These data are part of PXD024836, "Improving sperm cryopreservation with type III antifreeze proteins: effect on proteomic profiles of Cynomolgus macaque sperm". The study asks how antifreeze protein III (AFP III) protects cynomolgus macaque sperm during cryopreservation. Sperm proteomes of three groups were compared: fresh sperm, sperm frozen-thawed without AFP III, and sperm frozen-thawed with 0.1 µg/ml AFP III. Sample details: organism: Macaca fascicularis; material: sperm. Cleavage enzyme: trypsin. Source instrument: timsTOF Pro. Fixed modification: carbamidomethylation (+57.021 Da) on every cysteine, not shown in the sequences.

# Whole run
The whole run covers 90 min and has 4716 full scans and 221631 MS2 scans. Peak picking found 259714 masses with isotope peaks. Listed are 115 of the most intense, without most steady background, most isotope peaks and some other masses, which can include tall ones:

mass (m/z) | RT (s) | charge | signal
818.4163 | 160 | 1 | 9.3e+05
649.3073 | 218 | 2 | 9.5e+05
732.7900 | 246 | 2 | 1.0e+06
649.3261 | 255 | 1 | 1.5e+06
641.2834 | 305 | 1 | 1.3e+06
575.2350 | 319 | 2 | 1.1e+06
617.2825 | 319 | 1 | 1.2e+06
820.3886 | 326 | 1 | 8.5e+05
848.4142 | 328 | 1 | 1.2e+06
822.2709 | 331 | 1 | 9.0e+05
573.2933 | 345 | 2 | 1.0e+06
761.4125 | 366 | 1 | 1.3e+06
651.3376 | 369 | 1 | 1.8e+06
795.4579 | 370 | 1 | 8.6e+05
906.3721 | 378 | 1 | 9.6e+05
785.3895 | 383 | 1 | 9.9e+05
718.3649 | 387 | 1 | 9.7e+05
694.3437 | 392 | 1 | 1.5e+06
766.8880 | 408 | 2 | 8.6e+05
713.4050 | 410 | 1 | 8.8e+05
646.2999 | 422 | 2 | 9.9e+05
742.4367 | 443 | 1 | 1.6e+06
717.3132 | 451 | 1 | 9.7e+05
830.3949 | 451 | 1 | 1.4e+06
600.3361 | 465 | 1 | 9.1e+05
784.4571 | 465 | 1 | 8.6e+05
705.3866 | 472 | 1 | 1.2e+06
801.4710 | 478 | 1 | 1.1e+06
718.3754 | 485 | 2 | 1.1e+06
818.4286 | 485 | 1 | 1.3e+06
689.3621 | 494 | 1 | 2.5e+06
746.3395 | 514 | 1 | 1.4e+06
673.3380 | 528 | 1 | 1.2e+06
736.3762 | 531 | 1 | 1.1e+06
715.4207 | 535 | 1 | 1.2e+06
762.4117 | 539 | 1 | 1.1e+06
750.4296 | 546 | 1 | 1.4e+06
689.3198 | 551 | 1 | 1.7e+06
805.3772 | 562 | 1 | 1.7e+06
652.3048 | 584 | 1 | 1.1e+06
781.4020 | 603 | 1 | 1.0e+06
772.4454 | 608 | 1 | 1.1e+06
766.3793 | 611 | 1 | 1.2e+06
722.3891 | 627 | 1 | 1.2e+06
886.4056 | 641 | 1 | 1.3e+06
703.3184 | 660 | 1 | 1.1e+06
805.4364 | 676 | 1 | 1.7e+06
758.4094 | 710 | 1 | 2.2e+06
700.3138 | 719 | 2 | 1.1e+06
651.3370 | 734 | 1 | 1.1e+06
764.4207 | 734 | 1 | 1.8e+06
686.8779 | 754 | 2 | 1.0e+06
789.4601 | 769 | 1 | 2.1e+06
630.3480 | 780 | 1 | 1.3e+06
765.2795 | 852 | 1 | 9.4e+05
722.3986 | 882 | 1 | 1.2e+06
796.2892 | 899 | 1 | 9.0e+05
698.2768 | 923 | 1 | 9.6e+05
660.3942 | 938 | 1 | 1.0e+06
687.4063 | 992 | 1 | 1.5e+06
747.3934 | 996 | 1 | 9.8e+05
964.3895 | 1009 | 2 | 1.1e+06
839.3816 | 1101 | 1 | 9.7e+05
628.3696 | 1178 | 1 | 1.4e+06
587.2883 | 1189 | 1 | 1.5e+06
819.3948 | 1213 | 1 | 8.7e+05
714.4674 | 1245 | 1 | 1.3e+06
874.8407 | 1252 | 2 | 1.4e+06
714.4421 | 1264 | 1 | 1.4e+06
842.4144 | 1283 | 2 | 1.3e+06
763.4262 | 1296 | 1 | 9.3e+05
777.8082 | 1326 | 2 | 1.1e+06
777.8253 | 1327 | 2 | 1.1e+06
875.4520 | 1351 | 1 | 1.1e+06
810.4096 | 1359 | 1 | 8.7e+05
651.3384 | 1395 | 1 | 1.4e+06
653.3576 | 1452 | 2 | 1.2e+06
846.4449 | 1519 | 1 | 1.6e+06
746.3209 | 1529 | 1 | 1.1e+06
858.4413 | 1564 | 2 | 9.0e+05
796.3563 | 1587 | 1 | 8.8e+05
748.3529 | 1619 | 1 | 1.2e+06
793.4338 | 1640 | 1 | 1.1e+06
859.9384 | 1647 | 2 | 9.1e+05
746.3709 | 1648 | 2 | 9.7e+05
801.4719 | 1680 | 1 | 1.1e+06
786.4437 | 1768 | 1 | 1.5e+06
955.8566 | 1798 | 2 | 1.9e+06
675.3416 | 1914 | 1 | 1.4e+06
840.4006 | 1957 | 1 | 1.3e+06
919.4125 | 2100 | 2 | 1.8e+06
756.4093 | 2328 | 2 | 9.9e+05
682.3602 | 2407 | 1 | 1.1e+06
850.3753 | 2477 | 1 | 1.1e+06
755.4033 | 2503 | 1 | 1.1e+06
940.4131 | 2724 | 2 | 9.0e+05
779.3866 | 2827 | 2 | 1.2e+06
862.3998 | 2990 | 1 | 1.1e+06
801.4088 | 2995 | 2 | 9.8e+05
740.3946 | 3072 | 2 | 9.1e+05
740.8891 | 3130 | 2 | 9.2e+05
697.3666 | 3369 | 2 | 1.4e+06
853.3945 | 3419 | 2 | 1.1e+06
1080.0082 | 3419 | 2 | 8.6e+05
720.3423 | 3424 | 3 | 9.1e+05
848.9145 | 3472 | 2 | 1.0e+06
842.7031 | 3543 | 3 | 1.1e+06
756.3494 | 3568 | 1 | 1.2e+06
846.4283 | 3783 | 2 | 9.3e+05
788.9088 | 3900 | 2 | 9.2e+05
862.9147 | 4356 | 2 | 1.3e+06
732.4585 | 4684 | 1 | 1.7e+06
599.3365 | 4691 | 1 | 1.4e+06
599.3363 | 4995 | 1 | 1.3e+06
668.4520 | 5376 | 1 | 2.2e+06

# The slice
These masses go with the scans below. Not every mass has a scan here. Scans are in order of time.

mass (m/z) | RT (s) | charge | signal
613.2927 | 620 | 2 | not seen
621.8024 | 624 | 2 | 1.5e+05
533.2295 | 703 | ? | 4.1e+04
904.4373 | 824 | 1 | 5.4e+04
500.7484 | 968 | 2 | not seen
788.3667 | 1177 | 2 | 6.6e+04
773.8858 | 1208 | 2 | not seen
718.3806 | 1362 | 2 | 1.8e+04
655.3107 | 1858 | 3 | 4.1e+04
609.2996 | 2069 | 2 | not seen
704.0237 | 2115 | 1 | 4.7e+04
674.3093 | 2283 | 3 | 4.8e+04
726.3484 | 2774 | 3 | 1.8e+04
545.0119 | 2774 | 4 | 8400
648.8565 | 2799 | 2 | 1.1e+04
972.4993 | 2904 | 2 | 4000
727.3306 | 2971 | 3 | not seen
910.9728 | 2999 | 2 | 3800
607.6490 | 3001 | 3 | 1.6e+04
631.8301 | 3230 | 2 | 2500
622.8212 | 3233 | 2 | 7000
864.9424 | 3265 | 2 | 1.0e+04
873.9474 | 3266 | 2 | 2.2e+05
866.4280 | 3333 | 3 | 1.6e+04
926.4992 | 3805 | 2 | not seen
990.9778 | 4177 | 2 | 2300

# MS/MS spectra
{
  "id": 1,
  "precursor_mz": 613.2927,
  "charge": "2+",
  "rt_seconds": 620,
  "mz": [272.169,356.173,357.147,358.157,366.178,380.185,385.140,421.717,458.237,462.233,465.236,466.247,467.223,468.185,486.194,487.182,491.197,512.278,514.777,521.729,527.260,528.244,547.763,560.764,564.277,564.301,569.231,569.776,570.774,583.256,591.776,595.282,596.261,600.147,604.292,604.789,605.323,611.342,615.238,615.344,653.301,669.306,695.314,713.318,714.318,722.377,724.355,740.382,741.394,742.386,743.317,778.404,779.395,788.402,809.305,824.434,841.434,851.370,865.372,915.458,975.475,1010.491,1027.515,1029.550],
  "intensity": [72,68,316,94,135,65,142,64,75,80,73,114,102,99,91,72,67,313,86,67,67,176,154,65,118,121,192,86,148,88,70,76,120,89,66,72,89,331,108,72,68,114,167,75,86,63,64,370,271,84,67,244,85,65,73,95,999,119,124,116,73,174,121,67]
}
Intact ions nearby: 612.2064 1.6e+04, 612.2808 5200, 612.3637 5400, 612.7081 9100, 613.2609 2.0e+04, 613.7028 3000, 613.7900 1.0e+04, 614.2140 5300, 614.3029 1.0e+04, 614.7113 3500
Hits:
1. N(-nh3)TWTEVHEVK: 70%
2. something unlisted: 30%
Matched peaks: y_4 (512.28), y_5 +V (611.34), y_6 +E (740.38), y_7 +T (841.43), y_8 +W (1027.52), b_3 +N(-nh3)TW (385.14), b_4 +T (486.19), b_5 +E (615.24), b_6 +V (714.32), b_7 +H (851.37), y_6-H2O (722.38), y_8-NH3 (1010.49), b_4-H2O (468.19), a_3 (357.15), precursor-H2O²⁺ (604.29), precursor-NH3²⁺ (604.79), int(TEVH) (467.22)

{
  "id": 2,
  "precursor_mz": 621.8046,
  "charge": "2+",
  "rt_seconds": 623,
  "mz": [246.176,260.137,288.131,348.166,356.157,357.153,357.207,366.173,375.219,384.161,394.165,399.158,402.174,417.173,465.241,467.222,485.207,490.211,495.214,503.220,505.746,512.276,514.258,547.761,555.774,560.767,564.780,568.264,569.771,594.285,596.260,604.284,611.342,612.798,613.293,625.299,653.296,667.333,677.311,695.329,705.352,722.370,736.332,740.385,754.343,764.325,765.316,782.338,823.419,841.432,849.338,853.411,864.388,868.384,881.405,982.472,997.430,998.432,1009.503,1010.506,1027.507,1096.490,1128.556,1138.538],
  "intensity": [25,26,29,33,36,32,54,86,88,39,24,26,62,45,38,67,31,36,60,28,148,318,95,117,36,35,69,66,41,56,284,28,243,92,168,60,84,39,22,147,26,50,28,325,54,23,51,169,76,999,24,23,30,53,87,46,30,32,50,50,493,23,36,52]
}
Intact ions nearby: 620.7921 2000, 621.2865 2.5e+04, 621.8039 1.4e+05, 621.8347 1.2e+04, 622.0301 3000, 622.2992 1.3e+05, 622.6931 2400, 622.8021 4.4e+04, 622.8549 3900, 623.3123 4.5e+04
Hits:
1. NTWTEVHEVK: 99%
Matched peaks: y_2 +VK (246.18), y_3 +E (375.22), y_4 +H (512.28), y_5 +V (611.34), y_6 +E (740.39), y_7 +T (841.43), y_8 +W (1027.51), y_8²⁺ (514.26), y_9 +T (1128.56), y_9²⁺ (564.78), b_3 +NTW (402.17), b_4 +T (503.22), b_7 +EVH (868.38), b_8 +E (997.43), b_9 +V (1096.49), y_3-H2O (357.21), y_6-H2O (722.37), y_7-H2O (823.42), y_8-H2O (1009.50), y_8-NH3²⁺ (505.75), y_9-H2O²⁺ (555.77), b_3-H2O (384.16), b_4-H2O (485.21), b_8-H2O²⁺ (490.21), precursor-H2O²⁺ (612.80), precursor-NH3²⁺ (613.29), int(TW-CO) (260.14), int(TW) (288.13), int(EVH) (366.17), int(WTE-H2O) (399.16), int(WTE) (417.17), int(VHEV) (465.24), int(TEVH) (467.22), int(EVHE) (495.21), b_8+i (998.43), y_8-H2O+i (1010.51)

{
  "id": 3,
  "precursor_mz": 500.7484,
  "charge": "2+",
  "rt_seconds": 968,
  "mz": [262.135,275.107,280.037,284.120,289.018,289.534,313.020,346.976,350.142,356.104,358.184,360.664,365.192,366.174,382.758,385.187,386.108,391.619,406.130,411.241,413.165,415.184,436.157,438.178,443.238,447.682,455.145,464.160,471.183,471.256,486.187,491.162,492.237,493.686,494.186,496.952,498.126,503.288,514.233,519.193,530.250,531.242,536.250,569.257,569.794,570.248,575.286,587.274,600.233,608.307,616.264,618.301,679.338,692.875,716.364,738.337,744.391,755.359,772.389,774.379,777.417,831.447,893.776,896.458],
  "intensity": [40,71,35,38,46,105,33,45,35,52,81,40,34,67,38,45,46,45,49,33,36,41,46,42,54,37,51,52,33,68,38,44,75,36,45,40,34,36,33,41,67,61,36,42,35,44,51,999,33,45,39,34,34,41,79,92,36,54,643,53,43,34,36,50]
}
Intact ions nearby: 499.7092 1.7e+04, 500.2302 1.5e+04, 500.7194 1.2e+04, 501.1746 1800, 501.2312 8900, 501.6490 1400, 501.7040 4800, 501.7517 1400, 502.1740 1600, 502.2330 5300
Hits:
1. DIGKGPEER: 99%
Matched peaks: y_4 (530.25), y_5 +G (587.27), y_6²⁺ +K (358.18), y_7 +G (772.39), y_8²⁺ +I (443.24), b_5 (471.26), y_3-H2O (415.18), y_5-H2O (569.26), y_5-NH3 (570.25), y_7-NH3 (755.36), b_7-H2O (679.34), precursor-NH3²⁺ (492.24), int(GPE) (284.12), int(GPEE) (413.17)

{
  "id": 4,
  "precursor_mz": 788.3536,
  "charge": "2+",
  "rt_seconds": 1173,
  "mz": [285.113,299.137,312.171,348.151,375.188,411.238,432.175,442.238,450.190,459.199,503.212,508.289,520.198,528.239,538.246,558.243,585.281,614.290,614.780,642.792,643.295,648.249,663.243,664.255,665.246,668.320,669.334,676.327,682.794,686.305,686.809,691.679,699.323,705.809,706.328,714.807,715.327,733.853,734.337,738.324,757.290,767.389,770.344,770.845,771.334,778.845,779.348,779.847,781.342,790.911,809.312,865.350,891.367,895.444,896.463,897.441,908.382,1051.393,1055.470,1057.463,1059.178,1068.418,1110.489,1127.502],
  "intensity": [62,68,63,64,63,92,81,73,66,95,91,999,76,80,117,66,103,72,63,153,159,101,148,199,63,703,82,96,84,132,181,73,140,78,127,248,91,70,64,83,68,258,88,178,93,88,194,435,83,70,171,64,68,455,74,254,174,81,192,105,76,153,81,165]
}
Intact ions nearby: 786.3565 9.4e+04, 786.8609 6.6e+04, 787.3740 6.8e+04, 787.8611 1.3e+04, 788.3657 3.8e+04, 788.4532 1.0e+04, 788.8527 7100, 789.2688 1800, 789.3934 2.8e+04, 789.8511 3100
Hits:
1. FGSGTACQVCPVHR: 99%
Matched peaks: y_2 +HR (312.17), y_3 +V (411.24), y_4 +P (508.29), y_5 +C (668.32), y_6 +V (767.39), y_7 +Q (895.44), y_8 +C (1055.47), y_8²⁺ (528.24), y_10²⁺ +TA (614.29), y_11²⁺ +G (642.79), y_12²⁺ +S (686.31), y_13²⁺ +G (714.81), b_5 (450.19), b_8 +ACQ (809.31), b_9 +V (908.38), b_10 +C (1068.42), y_13-H2O²⁺ (705.81), b_5-H2O (432.18), b_6-H2O (503.21), b_7-H2O (663.24), b_9-NH3 (891.37), b_10-NH3 (1051.39), precursor-H2O²⁺ (779.35), precursor-NH3²⁺ (779.85), int(ACQV) (459.20), y_11²⁺+i (643.30), y_12²⁺+i (686.81)

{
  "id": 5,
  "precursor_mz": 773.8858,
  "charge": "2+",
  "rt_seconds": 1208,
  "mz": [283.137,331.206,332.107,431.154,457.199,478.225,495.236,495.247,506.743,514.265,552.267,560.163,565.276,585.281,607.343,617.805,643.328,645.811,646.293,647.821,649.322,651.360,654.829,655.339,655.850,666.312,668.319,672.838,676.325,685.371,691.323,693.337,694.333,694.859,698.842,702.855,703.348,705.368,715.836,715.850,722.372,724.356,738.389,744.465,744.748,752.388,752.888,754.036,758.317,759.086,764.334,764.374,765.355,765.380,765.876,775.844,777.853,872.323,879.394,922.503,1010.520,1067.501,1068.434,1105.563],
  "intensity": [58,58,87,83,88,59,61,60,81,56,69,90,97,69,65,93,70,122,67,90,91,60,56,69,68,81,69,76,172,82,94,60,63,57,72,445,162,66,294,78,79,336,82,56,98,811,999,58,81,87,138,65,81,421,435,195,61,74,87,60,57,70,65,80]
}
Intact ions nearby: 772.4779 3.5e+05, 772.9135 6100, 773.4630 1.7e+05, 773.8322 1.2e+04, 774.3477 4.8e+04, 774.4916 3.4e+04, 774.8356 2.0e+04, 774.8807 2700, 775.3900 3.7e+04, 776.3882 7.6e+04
Hits: no confident match

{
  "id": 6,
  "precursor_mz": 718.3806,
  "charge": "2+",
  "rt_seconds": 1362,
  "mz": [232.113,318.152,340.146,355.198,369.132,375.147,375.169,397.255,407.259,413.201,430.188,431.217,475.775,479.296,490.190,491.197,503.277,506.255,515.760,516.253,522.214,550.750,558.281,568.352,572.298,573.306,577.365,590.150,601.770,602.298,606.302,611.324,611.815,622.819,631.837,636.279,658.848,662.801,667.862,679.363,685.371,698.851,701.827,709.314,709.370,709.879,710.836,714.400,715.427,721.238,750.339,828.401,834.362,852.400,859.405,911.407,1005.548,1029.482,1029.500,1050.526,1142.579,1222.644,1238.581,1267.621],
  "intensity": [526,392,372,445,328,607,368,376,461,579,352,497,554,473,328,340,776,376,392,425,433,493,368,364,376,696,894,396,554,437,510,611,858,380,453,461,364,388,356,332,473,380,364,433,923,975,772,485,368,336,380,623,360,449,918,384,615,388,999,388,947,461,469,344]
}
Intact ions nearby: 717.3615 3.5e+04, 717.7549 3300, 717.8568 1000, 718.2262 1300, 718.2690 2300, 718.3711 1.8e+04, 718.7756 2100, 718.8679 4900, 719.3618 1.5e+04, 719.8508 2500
Hits:
1. TLSEGPHHVALFK: 95%
Matched peaks: y_3 +LFK (407.26), y_5 +VA (577.37), y_9 (1005.55), y_9²⁺ (503.28), y_11²⁺ +SE (611.32), y_12²⁺ +L (667.86), b_4 (431.22), b_8 (859.41), b_10 +VA (1029.50), b_11 +L (1142.58), y_12-H2O²⁺ (658.85), b_4-H2O (413.20), b_10-H2O²⁺ (506.26), precursor-H2O²⁺ (709.37), precursor-NH3²⁺ (709.88)

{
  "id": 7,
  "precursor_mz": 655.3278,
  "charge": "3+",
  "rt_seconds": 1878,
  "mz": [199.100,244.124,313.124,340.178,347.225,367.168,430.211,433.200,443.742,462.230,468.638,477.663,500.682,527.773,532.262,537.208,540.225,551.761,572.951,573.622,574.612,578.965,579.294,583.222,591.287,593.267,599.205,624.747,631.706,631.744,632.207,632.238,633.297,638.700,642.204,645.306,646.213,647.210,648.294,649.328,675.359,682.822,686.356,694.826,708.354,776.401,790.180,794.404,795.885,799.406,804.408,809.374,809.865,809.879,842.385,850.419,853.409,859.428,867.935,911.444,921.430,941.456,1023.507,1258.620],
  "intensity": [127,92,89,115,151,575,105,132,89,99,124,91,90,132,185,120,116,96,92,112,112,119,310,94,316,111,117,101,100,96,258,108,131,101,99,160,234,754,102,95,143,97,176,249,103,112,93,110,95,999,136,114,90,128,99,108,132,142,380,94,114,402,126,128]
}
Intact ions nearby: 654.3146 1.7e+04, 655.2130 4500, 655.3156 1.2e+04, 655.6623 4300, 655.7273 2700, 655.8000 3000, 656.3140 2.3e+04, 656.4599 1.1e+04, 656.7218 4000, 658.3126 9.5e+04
Hits:
1. TQHPEIFGLHENVDISK: 99%
Matched peaks: y_3 +ISK (347.23), y_6 +NVD (675.36), y_7 +E (804.41), y_8 +H (941.46), y_9²⁺ +L (527.77), y_11 +FG (1258.62), y_12²⁺ +I (686.36), y_14²⁺ +PE (799.41), y_15²⁺ +H (867.94), b_3 +TQH (367.17), b_5 +PE (593.27), b_7 +IF (853.41), b_9 +GL (1023.51), b_11²⁺ +HE (645.31), b_14²⁺ +NVD (809.37), y_8-H2O²⁺ (462.23), y_15-NH3²⁺ (859.43), precursor-H2O³⁺ (649.33), b_14²⁺+i (809.88)

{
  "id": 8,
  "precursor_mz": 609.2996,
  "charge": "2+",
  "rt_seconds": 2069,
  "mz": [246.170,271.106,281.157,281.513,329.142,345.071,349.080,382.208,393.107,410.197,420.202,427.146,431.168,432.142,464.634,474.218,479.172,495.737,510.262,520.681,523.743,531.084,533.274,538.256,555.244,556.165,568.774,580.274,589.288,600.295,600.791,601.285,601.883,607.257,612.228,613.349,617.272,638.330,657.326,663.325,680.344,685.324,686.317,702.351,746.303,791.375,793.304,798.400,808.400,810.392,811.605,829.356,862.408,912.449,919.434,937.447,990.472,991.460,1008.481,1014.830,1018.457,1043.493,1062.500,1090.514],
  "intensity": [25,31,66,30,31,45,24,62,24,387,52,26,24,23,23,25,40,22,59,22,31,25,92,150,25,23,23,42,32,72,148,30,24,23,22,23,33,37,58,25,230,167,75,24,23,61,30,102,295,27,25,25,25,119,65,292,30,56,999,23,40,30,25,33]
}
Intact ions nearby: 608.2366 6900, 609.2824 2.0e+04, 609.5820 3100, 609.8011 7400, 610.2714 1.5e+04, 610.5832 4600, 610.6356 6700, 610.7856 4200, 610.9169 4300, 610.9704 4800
Hits: unassigned

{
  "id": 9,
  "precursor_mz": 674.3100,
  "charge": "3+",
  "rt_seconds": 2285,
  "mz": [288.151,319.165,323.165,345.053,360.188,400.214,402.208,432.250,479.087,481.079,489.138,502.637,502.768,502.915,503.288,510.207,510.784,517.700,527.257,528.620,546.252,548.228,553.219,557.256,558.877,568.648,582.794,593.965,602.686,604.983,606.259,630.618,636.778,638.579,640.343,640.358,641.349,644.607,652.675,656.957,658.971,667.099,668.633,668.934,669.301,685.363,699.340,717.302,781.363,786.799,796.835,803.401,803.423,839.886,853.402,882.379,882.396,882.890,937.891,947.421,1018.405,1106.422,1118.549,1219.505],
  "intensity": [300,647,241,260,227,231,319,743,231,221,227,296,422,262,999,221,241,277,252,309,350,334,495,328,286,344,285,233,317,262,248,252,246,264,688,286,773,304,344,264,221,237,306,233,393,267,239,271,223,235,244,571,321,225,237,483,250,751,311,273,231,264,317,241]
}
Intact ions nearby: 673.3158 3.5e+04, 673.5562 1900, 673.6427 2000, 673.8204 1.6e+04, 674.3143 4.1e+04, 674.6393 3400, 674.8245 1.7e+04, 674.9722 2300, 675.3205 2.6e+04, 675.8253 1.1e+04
Hits:
1. KEDSEQWDSIYHALGSR: 99%
Matched peaks: y_3 +GSR (319.17), y_4 +L (432.25), y_5 +A (503.29), y_6 +H (640.36), y_7 +Y (803.42), y_7²⁺ (402.21), y_10 +DSI (1118.55), y_13²⁺ +EQW (781.36), y_15²⁺ +DS (882.40), b_6 (717.30), b_8 +WD (1018.41), b_9²⁺ +S (553.22), precursor-NH3³⁺ (668.63)

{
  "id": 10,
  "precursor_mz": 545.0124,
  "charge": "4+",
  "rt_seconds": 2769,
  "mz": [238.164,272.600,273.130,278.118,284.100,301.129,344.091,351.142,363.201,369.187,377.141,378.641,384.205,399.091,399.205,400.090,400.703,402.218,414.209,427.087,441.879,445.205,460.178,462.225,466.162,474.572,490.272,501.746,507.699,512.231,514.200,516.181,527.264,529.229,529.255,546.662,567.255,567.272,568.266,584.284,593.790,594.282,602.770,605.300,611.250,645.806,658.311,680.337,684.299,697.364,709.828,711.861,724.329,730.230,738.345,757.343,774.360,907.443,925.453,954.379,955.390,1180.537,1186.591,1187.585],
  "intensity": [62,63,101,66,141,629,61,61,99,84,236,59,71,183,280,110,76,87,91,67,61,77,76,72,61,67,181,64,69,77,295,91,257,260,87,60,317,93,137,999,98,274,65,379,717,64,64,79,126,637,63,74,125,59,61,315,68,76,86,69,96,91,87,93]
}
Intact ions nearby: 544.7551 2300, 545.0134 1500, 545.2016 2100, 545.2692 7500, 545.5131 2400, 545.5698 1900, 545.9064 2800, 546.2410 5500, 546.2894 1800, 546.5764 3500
Hits:
1. YHIDLDPHFNDILGQHSR: 99%
Matched peaks: y_3 +HSR (399.21), y_4 +Q (527.26), y_5 +G (584.28), y_6 +L (697.36), y_10 (1186.59), y_10²⁺ (593.79), y_11³⁺ +H (441.88), b_2 +YH (301.13), b_3 +I (414.21), b_4 +D (529.23), b_6 +LD (757.34), b_11²⁺ (684.30), y_5-NH3 (567.26), y_6-NH3 (680.34), a_2 (273.13), int(FND) (377.14), int(HFND) (514.20), int(PHFND) (611.25), int(PHFNDI) (724.33), y_10+i (1187.59)

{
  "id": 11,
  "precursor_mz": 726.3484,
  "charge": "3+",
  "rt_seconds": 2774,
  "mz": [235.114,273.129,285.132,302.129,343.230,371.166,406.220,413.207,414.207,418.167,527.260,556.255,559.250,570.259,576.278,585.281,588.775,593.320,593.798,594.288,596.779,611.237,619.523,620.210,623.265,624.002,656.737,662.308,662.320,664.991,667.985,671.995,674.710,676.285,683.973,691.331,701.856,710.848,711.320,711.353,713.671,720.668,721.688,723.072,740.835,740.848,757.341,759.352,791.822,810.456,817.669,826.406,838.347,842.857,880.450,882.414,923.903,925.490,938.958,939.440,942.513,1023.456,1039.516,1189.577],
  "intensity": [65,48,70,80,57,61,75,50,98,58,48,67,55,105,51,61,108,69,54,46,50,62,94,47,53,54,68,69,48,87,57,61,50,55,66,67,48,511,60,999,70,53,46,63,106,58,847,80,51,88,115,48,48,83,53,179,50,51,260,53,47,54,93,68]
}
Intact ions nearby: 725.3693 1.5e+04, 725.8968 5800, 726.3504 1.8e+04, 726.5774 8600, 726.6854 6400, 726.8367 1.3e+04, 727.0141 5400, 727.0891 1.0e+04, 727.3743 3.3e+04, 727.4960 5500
The same neutral mass as scan 10, at another charge and at about the same time. The peaks in common include scan 10's b_3, b_6, y_4 and y_10²⁺.
Hits:
1. YHIDLDPHFNDILGQHSR: 99%
Matched peaks: y_4 (527.26), y_7 +ILG (810.46), y_8 +D (925.49), y_9 +N (1039.52), y_10²⁺ +F (593.80), y_11²⁺ +H (662.32), y_12²⁺ +P (710.85), y_15²⁺ +DLD (882.41), y_16²⁺ +I (938.96), y_17³⁺ +H (672.00), b_3 +YHI (414.21), b_6 +DLD (757.34), b_12²⁺ (740.85), y_10-NH3²⁺ (585.28), y_12-H2O²⁺ (701.86), y_13-H2O²⁺ (759.35), a_2 (273.13), precursor-NH3³⁺ (720.67)

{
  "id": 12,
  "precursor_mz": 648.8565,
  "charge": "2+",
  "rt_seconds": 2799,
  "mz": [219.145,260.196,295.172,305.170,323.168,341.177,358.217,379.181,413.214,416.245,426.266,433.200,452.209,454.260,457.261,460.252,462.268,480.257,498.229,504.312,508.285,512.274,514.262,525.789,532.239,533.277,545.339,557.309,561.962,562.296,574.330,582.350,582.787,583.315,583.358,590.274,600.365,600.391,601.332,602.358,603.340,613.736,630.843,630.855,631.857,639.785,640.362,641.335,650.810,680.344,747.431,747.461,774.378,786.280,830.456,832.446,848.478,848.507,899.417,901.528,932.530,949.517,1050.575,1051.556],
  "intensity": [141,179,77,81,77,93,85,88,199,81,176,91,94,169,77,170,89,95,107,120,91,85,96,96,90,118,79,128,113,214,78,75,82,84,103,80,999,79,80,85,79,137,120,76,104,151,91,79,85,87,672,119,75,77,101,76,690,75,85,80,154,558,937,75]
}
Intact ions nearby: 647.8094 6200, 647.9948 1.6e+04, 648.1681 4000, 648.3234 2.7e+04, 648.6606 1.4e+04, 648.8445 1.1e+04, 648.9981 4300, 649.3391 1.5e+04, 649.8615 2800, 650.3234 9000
Hits:
1. FVTTTFPGSVLK: 99%
Matched peaks: y_2 +LK (260.20), y_6 (600.37), y_7 +F (747.43), y_8 +T (848.48), y_9 +T (949.52), y_10 +T (1050.58), y_10²⁺ (525.79), y_6-H2O (582.35), a_2 (219.15), int(PGSV) (341.18), int(PGSVL) (454.26)

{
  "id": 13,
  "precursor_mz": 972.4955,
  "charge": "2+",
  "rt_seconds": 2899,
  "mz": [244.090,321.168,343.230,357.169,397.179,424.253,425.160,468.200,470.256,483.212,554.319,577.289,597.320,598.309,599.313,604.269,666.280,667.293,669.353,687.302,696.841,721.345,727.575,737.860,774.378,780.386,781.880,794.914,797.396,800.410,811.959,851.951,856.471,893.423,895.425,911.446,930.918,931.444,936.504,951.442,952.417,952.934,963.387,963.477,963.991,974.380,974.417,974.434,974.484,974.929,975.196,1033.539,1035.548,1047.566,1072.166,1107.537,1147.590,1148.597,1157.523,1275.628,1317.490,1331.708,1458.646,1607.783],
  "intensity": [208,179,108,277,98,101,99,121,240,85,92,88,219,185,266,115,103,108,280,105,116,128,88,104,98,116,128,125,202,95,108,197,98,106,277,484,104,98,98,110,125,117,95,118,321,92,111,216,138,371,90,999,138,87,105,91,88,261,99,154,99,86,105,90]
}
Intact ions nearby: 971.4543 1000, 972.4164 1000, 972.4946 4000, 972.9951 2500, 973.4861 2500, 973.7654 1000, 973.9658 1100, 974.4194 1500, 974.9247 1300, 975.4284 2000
Hits:
1. NELLQAQNPPELYLSSK: 99%
Matched peaks: y_3 +SSK (321.17), y_5 +YL (597.32), y_8 +PEL (936.50), y_9 +P (1033.54), y_10 +N (1147.59), y_11 +Q (1275.63), y_13²⁺ +QA (737.86), b_2 +NE (244.09), b_3 +L (357.17), b_4 +L (470.26), b_5 +Q (598.31), b_6 +A (669.35), b_7 +Q (797.40), b_8 +N (911.45), b_7-NH3 (780.39), b_8-H2O (893.42), precursor-H2O²⁺ (963.48), precursor-NH3²⁺ (963.99)

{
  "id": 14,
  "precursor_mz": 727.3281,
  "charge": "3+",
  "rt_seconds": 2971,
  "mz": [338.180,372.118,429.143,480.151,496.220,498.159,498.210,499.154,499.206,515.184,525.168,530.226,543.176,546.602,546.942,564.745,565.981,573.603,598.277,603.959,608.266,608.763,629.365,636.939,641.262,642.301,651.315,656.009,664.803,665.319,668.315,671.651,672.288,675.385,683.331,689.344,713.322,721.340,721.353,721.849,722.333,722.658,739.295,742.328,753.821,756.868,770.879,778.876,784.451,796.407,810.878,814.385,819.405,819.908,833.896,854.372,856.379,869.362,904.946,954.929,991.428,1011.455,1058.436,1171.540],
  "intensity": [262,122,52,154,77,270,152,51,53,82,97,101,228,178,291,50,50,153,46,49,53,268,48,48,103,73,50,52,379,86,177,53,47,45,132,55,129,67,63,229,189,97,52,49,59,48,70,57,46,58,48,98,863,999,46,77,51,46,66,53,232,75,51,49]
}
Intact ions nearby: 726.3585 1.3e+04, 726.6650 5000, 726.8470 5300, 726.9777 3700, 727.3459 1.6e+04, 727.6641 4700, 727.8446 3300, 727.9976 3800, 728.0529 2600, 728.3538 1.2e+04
Hits: not identified

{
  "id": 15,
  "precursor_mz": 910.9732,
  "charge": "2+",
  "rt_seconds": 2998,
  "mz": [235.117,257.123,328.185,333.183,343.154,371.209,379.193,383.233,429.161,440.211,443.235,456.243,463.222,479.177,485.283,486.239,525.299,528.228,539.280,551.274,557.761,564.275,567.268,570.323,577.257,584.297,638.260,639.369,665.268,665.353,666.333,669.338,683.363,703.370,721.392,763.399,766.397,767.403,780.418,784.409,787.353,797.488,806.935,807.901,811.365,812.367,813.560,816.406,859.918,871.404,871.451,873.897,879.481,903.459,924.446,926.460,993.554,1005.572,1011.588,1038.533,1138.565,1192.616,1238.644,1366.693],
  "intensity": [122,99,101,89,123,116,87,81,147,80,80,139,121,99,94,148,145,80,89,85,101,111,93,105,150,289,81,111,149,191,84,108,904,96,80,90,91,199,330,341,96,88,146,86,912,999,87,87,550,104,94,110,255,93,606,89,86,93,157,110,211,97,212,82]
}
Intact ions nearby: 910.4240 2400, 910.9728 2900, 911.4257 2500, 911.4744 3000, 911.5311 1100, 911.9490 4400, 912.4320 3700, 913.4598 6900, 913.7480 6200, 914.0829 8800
Hits:
1. VDLQQVTIIPHDEWK: 99%
Matched peaks: y_2 +WK (333.18), y_4 +DE (577.26), y_6 +PH (811.37), y_7 +I (924.45), y_9 +TI (1138.57), b_3 +VDL (328.19), b_4 +Q (456.24), b_5 +Q (584.30), b_6 +V (683.36), b_7 +T (784.41), b_5-NH3 (567.27), b_6-H2O (665.35), b_6-NH3 (666.33), b_7-H2O (766.40), b_8-H2O (879.48), b_9-NH3 (993.55), int(IPHD) (463.22)

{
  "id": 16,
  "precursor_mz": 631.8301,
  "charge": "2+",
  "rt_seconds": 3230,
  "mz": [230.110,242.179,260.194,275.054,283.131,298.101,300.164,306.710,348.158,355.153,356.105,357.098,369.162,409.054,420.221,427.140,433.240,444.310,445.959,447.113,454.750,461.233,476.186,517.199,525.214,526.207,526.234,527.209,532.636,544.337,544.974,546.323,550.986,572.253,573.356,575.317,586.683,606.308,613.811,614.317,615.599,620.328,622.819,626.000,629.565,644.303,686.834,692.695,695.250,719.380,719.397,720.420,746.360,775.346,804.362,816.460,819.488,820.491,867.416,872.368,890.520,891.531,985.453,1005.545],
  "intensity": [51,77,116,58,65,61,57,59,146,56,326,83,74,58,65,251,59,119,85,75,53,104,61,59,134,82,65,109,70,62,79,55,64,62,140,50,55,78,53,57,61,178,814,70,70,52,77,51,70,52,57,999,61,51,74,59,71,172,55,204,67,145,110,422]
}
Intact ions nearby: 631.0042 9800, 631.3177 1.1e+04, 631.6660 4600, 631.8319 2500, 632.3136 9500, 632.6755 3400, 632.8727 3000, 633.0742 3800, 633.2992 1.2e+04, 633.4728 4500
Hits:
1. QEDAVFEAILK: 99%
Matched peaks: y_2 +LK (260.19), y_4 +AI (444.31), y_5 +E (573.36), y_6 +F (720.42), y_7 +V (819.49), y_8 +A (890.52), y_9 +D (1005.55), b_3-NH3 (356.11), b_4-NH3 (427.14), b_5-H2O (525.21), b_5-NH3 (526.21), b_8-H2O (872.37), b_9-H2O (985.45), a_2 (230.11), precursor-H2O²⁺ (622.82), int(FEAI) (461.23)

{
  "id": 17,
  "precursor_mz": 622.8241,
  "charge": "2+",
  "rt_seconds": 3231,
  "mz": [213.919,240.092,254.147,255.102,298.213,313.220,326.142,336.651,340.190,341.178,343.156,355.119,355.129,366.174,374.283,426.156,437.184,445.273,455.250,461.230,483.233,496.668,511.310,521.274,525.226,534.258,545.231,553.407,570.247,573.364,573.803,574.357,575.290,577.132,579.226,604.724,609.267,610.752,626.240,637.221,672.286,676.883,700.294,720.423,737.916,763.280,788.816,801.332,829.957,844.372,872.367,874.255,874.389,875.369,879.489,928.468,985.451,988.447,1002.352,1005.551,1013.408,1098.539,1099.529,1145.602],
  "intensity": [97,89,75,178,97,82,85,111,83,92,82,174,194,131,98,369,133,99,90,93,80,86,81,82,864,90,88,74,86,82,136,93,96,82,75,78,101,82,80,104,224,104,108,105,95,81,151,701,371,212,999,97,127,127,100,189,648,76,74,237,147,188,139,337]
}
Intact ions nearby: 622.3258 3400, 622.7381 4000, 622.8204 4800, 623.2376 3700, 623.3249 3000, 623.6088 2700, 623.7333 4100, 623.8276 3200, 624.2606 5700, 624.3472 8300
Hits: unknown

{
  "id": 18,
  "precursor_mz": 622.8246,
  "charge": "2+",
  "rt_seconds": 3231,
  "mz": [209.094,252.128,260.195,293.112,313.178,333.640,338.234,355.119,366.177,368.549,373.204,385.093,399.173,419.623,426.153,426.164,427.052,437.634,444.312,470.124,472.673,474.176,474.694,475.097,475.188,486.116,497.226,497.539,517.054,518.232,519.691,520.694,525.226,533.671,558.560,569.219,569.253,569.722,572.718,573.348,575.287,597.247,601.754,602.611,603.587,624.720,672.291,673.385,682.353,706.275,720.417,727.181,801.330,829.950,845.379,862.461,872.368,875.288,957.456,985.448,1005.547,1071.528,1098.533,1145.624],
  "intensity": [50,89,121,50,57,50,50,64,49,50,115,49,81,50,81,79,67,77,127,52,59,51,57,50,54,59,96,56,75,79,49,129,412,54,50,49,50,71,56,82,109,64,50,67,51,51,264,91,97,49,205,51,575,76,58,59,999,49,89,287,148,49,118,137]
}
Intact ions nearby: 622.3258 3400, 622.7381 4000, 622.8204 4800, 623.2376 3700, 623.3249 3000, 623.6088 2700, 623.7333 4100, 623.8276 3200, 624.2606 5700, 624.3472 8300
Against scan 16, the neutral mass is about 18.01 Da lighter. The peaks in common include scan 16's y_2, y_4, y_5, y_6 and y_9.
Hits:
1. QE(-h2o)DAVFEAILK: 85%
2. something unlisted: 15%
Matched peaks: y_2 +LK (260.20), y_4 +AI (444.31), y_5 +E (573.35), y_6 +F (720.42), y_9 +DAV (1005.55), b_3 +QE(-h2o)D (355.12), b_4 +A (426.15), b_5 +V (525.23), b_6 +F (672.29), b_7 +E (801.33), b_8 +A (872.37), b_9 +I (985.45), b_10 +L (1098.53), a_5 (497.23), a_9 (957.46)

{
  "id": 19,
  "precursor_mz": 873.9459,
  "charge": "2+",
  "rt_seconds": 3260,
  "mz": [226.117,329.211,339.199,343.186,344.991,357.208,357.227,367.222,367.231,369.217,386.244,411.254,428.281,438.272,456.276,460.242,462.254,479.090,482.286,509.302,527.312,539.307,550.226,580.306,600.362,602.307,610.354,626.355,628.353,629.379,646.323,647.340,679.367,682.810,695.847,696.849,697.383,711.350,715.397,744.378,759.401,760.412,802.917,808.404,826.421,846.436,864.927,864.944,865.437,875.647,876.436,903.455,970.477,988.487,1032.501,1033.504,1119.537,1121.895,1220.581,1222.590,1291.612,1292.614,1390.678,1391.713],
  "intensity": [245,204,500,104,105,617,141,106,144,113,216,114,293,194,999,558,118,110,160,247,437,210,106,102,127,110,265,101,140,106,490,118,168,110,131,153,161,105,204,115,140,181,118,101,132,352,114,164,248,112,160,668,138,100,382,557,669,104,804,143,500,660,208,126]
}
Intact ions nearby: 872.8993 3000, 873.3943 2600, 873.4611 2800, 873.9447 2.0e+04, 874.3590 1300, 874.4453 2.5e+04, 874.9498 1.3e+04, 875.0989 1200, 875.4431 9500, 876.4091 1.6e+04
Hits:
1. AATIVATSEGSLWGLDR: 99%
Matched peaks: y_4 (460.24), y_5 +W (646.32), y_6 +L (759.40), y_7 +S (846.44), y_8 +G (903.46), y_9 +E (1032.50), y_10 +S (1119.54), y_11 +T (1220.58), y_12 +A (1291.61), y_13 +V (1390.68), y_13²⁺ (695.85), y_15²⁺ +TI (802.92), b_4 (357.21), b_5 +V (456.28), b_6 +A (527.31), b_7 +T (628.35), b_8 +S (715.40), b_11 +EGS (988.49), b_3-H2O (226.12), b_4-H2O (339.20), b_5-H2O (438.27), b_6-H2O (509.30), b_7-H2O (610.35), b_8-H2O (697.38), b_9-H2O (826.42), b_11-H2O (970.48), a_5 (428.28), a_7 (600.36), precursor-H2O²⁺ (864.94), precursor-NH3²⁺ (865.44), y_12+i (1292.61)

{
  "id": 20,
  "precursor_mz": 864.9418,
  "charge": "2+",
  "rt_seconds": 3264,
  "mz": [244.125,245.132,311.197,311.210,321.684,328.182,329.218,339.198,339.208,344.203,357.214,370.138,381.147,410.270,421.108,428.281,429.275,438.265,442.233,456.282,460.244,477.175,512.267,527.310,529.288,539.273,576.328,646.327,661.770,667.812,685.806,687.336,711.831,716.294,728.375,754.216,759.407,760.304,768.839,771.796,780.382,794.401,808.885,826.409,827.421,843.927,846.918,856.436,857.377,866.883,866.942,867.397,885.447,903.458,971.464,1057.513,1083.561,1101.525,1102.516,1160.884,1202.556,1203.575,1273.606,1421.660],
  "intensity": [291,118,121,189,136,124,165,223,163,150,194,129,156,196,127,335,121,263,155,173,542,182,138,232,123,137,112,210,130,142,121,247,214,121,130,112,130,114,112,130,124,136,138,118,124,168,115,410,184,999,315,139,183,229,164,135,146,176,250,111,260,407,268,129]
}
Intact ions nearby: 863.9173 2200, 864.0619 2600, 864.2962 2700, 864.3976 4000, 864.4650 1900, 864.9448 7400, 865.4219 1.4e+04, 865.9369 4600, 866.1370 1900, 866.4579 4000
Hits:
1. AATIVATS(-h2o)EGSLWGLDR: 40%
2. AATIVATSE(-h2o)GSLWGLDR: 30%
3. AATIVATSEGS(-h2o)LWGLDR: 20%
4. something unlisted: 10%
The site of the modification is ambiguous.
Matched peaks, assuming the first: y_4 (460.24), y_5 +W (646.33), y_6 +L (759.41), y_8 +GS (903.46), y_10 +S(-h2o)E (1101.53), y_11 +T (1202.56), y_12 +A (1273.61), b_3 +AAT (244.13), b_4 +I (357.21), b_5 +V (456.28), b_6 +A (527.31), b_12 (1083.56), y_4-H2O (442.23), y_8-H2O (885.45), b_4-H2O (339.20), b_5-H2O (438.27), a_4 (329.22), a_5 (428.28), precursor-NH3²⁺ (856.44)

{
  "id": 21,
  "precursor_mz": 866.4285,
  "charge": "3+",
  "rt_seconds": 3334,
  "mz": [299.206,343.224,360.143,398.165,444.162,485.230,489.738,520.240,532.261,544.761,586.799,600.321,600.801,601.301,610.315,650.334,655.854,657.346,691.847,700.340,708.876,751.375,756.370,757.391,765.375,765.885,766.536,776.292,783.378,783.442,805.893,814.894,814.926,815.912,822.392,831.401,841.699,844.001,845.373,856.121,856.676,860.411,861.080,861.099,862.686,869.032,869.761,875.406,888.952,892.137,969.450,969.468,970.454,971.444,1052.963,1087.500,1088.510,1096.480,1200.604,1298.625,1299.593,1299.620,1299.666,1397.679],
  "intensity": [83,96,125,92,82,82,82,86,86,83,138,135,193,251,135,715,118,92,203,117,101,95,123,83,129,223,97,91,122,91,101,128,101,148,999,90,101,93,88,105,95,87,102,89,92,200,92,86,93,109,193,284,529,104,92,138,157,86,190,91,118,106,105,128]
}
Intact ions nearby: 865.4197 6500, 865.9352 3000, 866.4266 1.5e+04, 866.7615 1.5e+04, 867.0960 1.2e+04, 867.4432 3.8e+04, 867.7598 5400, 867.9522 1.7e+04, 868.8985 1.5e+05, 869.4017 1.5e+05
Hits:
1. KLTAGEACAQGLVTEVFPDSTFQK: 90%
Matched peaks: y_5 (610.32), y_7 +PD (822.39), y_8 +F (969.47), y_8²⁺ (485.23), y_11 +TEV (1298.63), y_12 +V (1397.68), b_6 (600.32), b_8 +AC (831.40), b_11 +AQG (1087.50), b_12 +L (1200.60), b_12²⁺ (600.80), b_13 +V (1299.67), b_13²⁺ (650.33), b_15²⁺ +TE (765.38), b_16²⁺ +V (814.93), b_21²⁺ (1088.51), b_14-H2O²⁺ (691.85), b_15-H2O²⁺ (756.37), b_16-H2O²⁺ (805.89), precursor-H2O³⁺ (860.41), b_12²⁺+i (601.30), y_11+i (1299.62)

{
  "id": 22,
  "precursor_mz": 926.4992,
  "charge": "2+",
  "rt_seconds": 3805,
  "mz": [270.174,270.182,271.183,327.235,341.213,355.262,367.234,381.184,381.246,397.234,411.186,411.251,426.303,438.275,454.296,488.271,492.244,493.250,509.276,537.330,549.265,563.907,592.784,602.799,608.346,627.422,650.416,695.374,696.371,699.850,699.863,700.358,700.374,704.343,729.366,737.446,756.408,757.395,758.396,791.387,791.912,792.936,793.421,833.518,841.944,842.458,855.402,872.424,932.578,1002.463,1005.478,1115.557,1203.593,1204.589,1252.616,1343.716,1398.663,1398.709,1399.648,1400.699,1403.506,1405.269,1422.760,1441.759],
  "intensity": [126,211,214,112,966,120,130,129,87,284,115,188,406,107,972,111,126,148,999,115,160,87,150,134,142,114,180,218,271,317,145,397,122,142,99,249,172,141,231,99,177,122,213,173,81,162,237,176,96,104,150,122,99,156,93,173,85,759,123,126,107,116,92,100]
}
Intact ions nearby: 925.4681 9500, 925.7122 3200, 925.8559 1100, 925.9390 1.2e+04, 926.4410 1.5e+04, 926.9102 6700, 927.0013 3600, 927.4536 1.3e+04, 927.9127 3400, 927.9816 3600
Hits:
1. GLVAIPVSIFCSVPHQK: 99%
Matched peaks: y_4 (509.28), y_5 +V (608.35), y_6 +S (695.37), y_7 +C (855.40), y_8 +F (1002.46), y_9 +I (1115.56), y_12 +PVS (1398.71), y_12²⁺ (699.86), y_13²⁺ +I (756.41), y_14²⁺ +A (791.91), b_3 +GLV (270.18), b_4 +A (341.21), b_5 +I (454.30), b_7 +PV (650.42), b_8 +S (737.45), b_13 (1343.72), y_4-NH3 (492.24), y_9-H2O²⁺ (549.27), y_10-H2O²⁺ (592.78), b_14-H2O (1422.76), a_5 (426.30), int(VAIP) (381.25)

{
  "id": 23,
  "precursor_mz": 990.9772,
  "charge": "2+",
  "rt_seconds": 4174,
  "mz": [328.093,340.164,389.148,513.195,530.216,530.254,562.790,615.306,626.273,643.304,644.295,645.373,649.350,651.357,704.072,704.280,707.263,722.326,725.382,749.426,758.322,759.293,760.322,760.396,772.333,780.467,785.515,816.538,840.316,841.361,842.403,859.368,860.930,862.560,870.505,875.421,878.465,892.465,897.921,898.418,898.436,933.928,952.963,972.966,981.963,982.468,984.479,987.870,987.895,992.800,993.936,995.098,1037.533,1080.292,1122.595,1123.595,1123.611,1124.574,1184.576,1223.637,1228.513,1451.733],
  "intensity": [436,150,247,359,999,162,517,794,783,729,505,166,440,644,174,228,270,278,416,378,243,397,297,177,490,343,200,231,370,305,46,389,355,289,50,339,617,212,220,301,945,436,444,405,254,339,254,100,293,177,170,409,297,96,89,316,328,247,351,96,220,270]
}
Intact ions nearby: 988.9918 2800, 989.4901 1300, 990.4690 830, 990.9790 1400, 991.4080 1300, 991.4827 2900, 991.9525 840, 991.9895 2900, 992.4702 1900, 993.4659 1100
Hits:
1. SVGNGDIDTPFEVSQFLR: 90%
Matched peaks: y_6 (749.43), y_7 +E (878.47), y_9 +PF (1122.60), y_10 +T (1223.64), y_12 +ID (1451.73), y_16²⁺ (897.92), b_6 (530.22), b_7 +I (643.30), b_8 +D (758.32), b_9 +T (859.37), b_4-H2O (340.16), b_6-NH3 (513.20), b_7-NH3 (626.27), b_9-H2O (841.36), a_7 (615.31), precursor-H2O²⁺ (981.96), precursor-NH3²⁺ (982.47), y_16²⁺+i (898.42)

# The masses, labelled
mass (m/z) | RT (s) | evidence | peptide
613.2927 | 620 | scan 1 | N(-nh3)TWTEVHEVK (uncertain)
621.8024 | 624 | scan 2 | NTWTEVHEVK
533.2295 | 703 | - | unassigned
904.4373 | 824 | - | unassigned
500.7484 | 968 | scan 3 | DIGKGPEER
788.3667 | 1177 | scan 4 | FGSGTACQVCPVHR
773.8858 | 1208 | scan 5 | unassigned
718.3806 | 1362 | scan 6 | TLSEGPHHVALFK
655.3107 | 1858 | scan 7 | TQHPEIFGLHENVDISK
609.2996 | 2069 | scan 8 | unassigned
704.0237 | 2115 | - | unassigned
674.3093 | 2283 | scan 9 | KEDSEQWDSIYHALGSR
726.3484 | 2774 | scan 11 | YHIDLDPHFNDILGQHSR
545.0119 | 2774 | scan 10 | YHIDLDPHFNDILGQHSR
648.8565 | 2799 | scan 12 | FVTTTFPGSVLK
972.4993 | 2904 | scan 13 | NELLQAQNPPELYLSSK
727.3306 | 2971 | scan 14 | unassigned
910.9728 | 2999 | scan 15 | VDLQQVTIIPHDEWK
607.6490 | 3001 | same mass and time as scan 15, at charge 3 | VDLQQVTIIPHDEWK
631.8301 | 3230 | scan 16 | QEDAVFEAILK
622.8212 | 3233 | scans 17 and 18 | QE(-h2o)DAVFEAILK
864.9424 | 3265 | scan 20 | AATIVATS(-h2o)EGSLWGLDR (site uncertain)
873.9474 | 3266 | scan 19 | AATIVATSEGSLWGLDR
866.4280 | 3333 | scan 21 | KLTAGEACAQGLVTEVFPDSTFQK
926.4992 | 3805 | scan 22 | GLVAIPVSIFCSVPHQK
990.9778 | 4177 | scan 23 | SVGNGDIDTPFEVSQFLR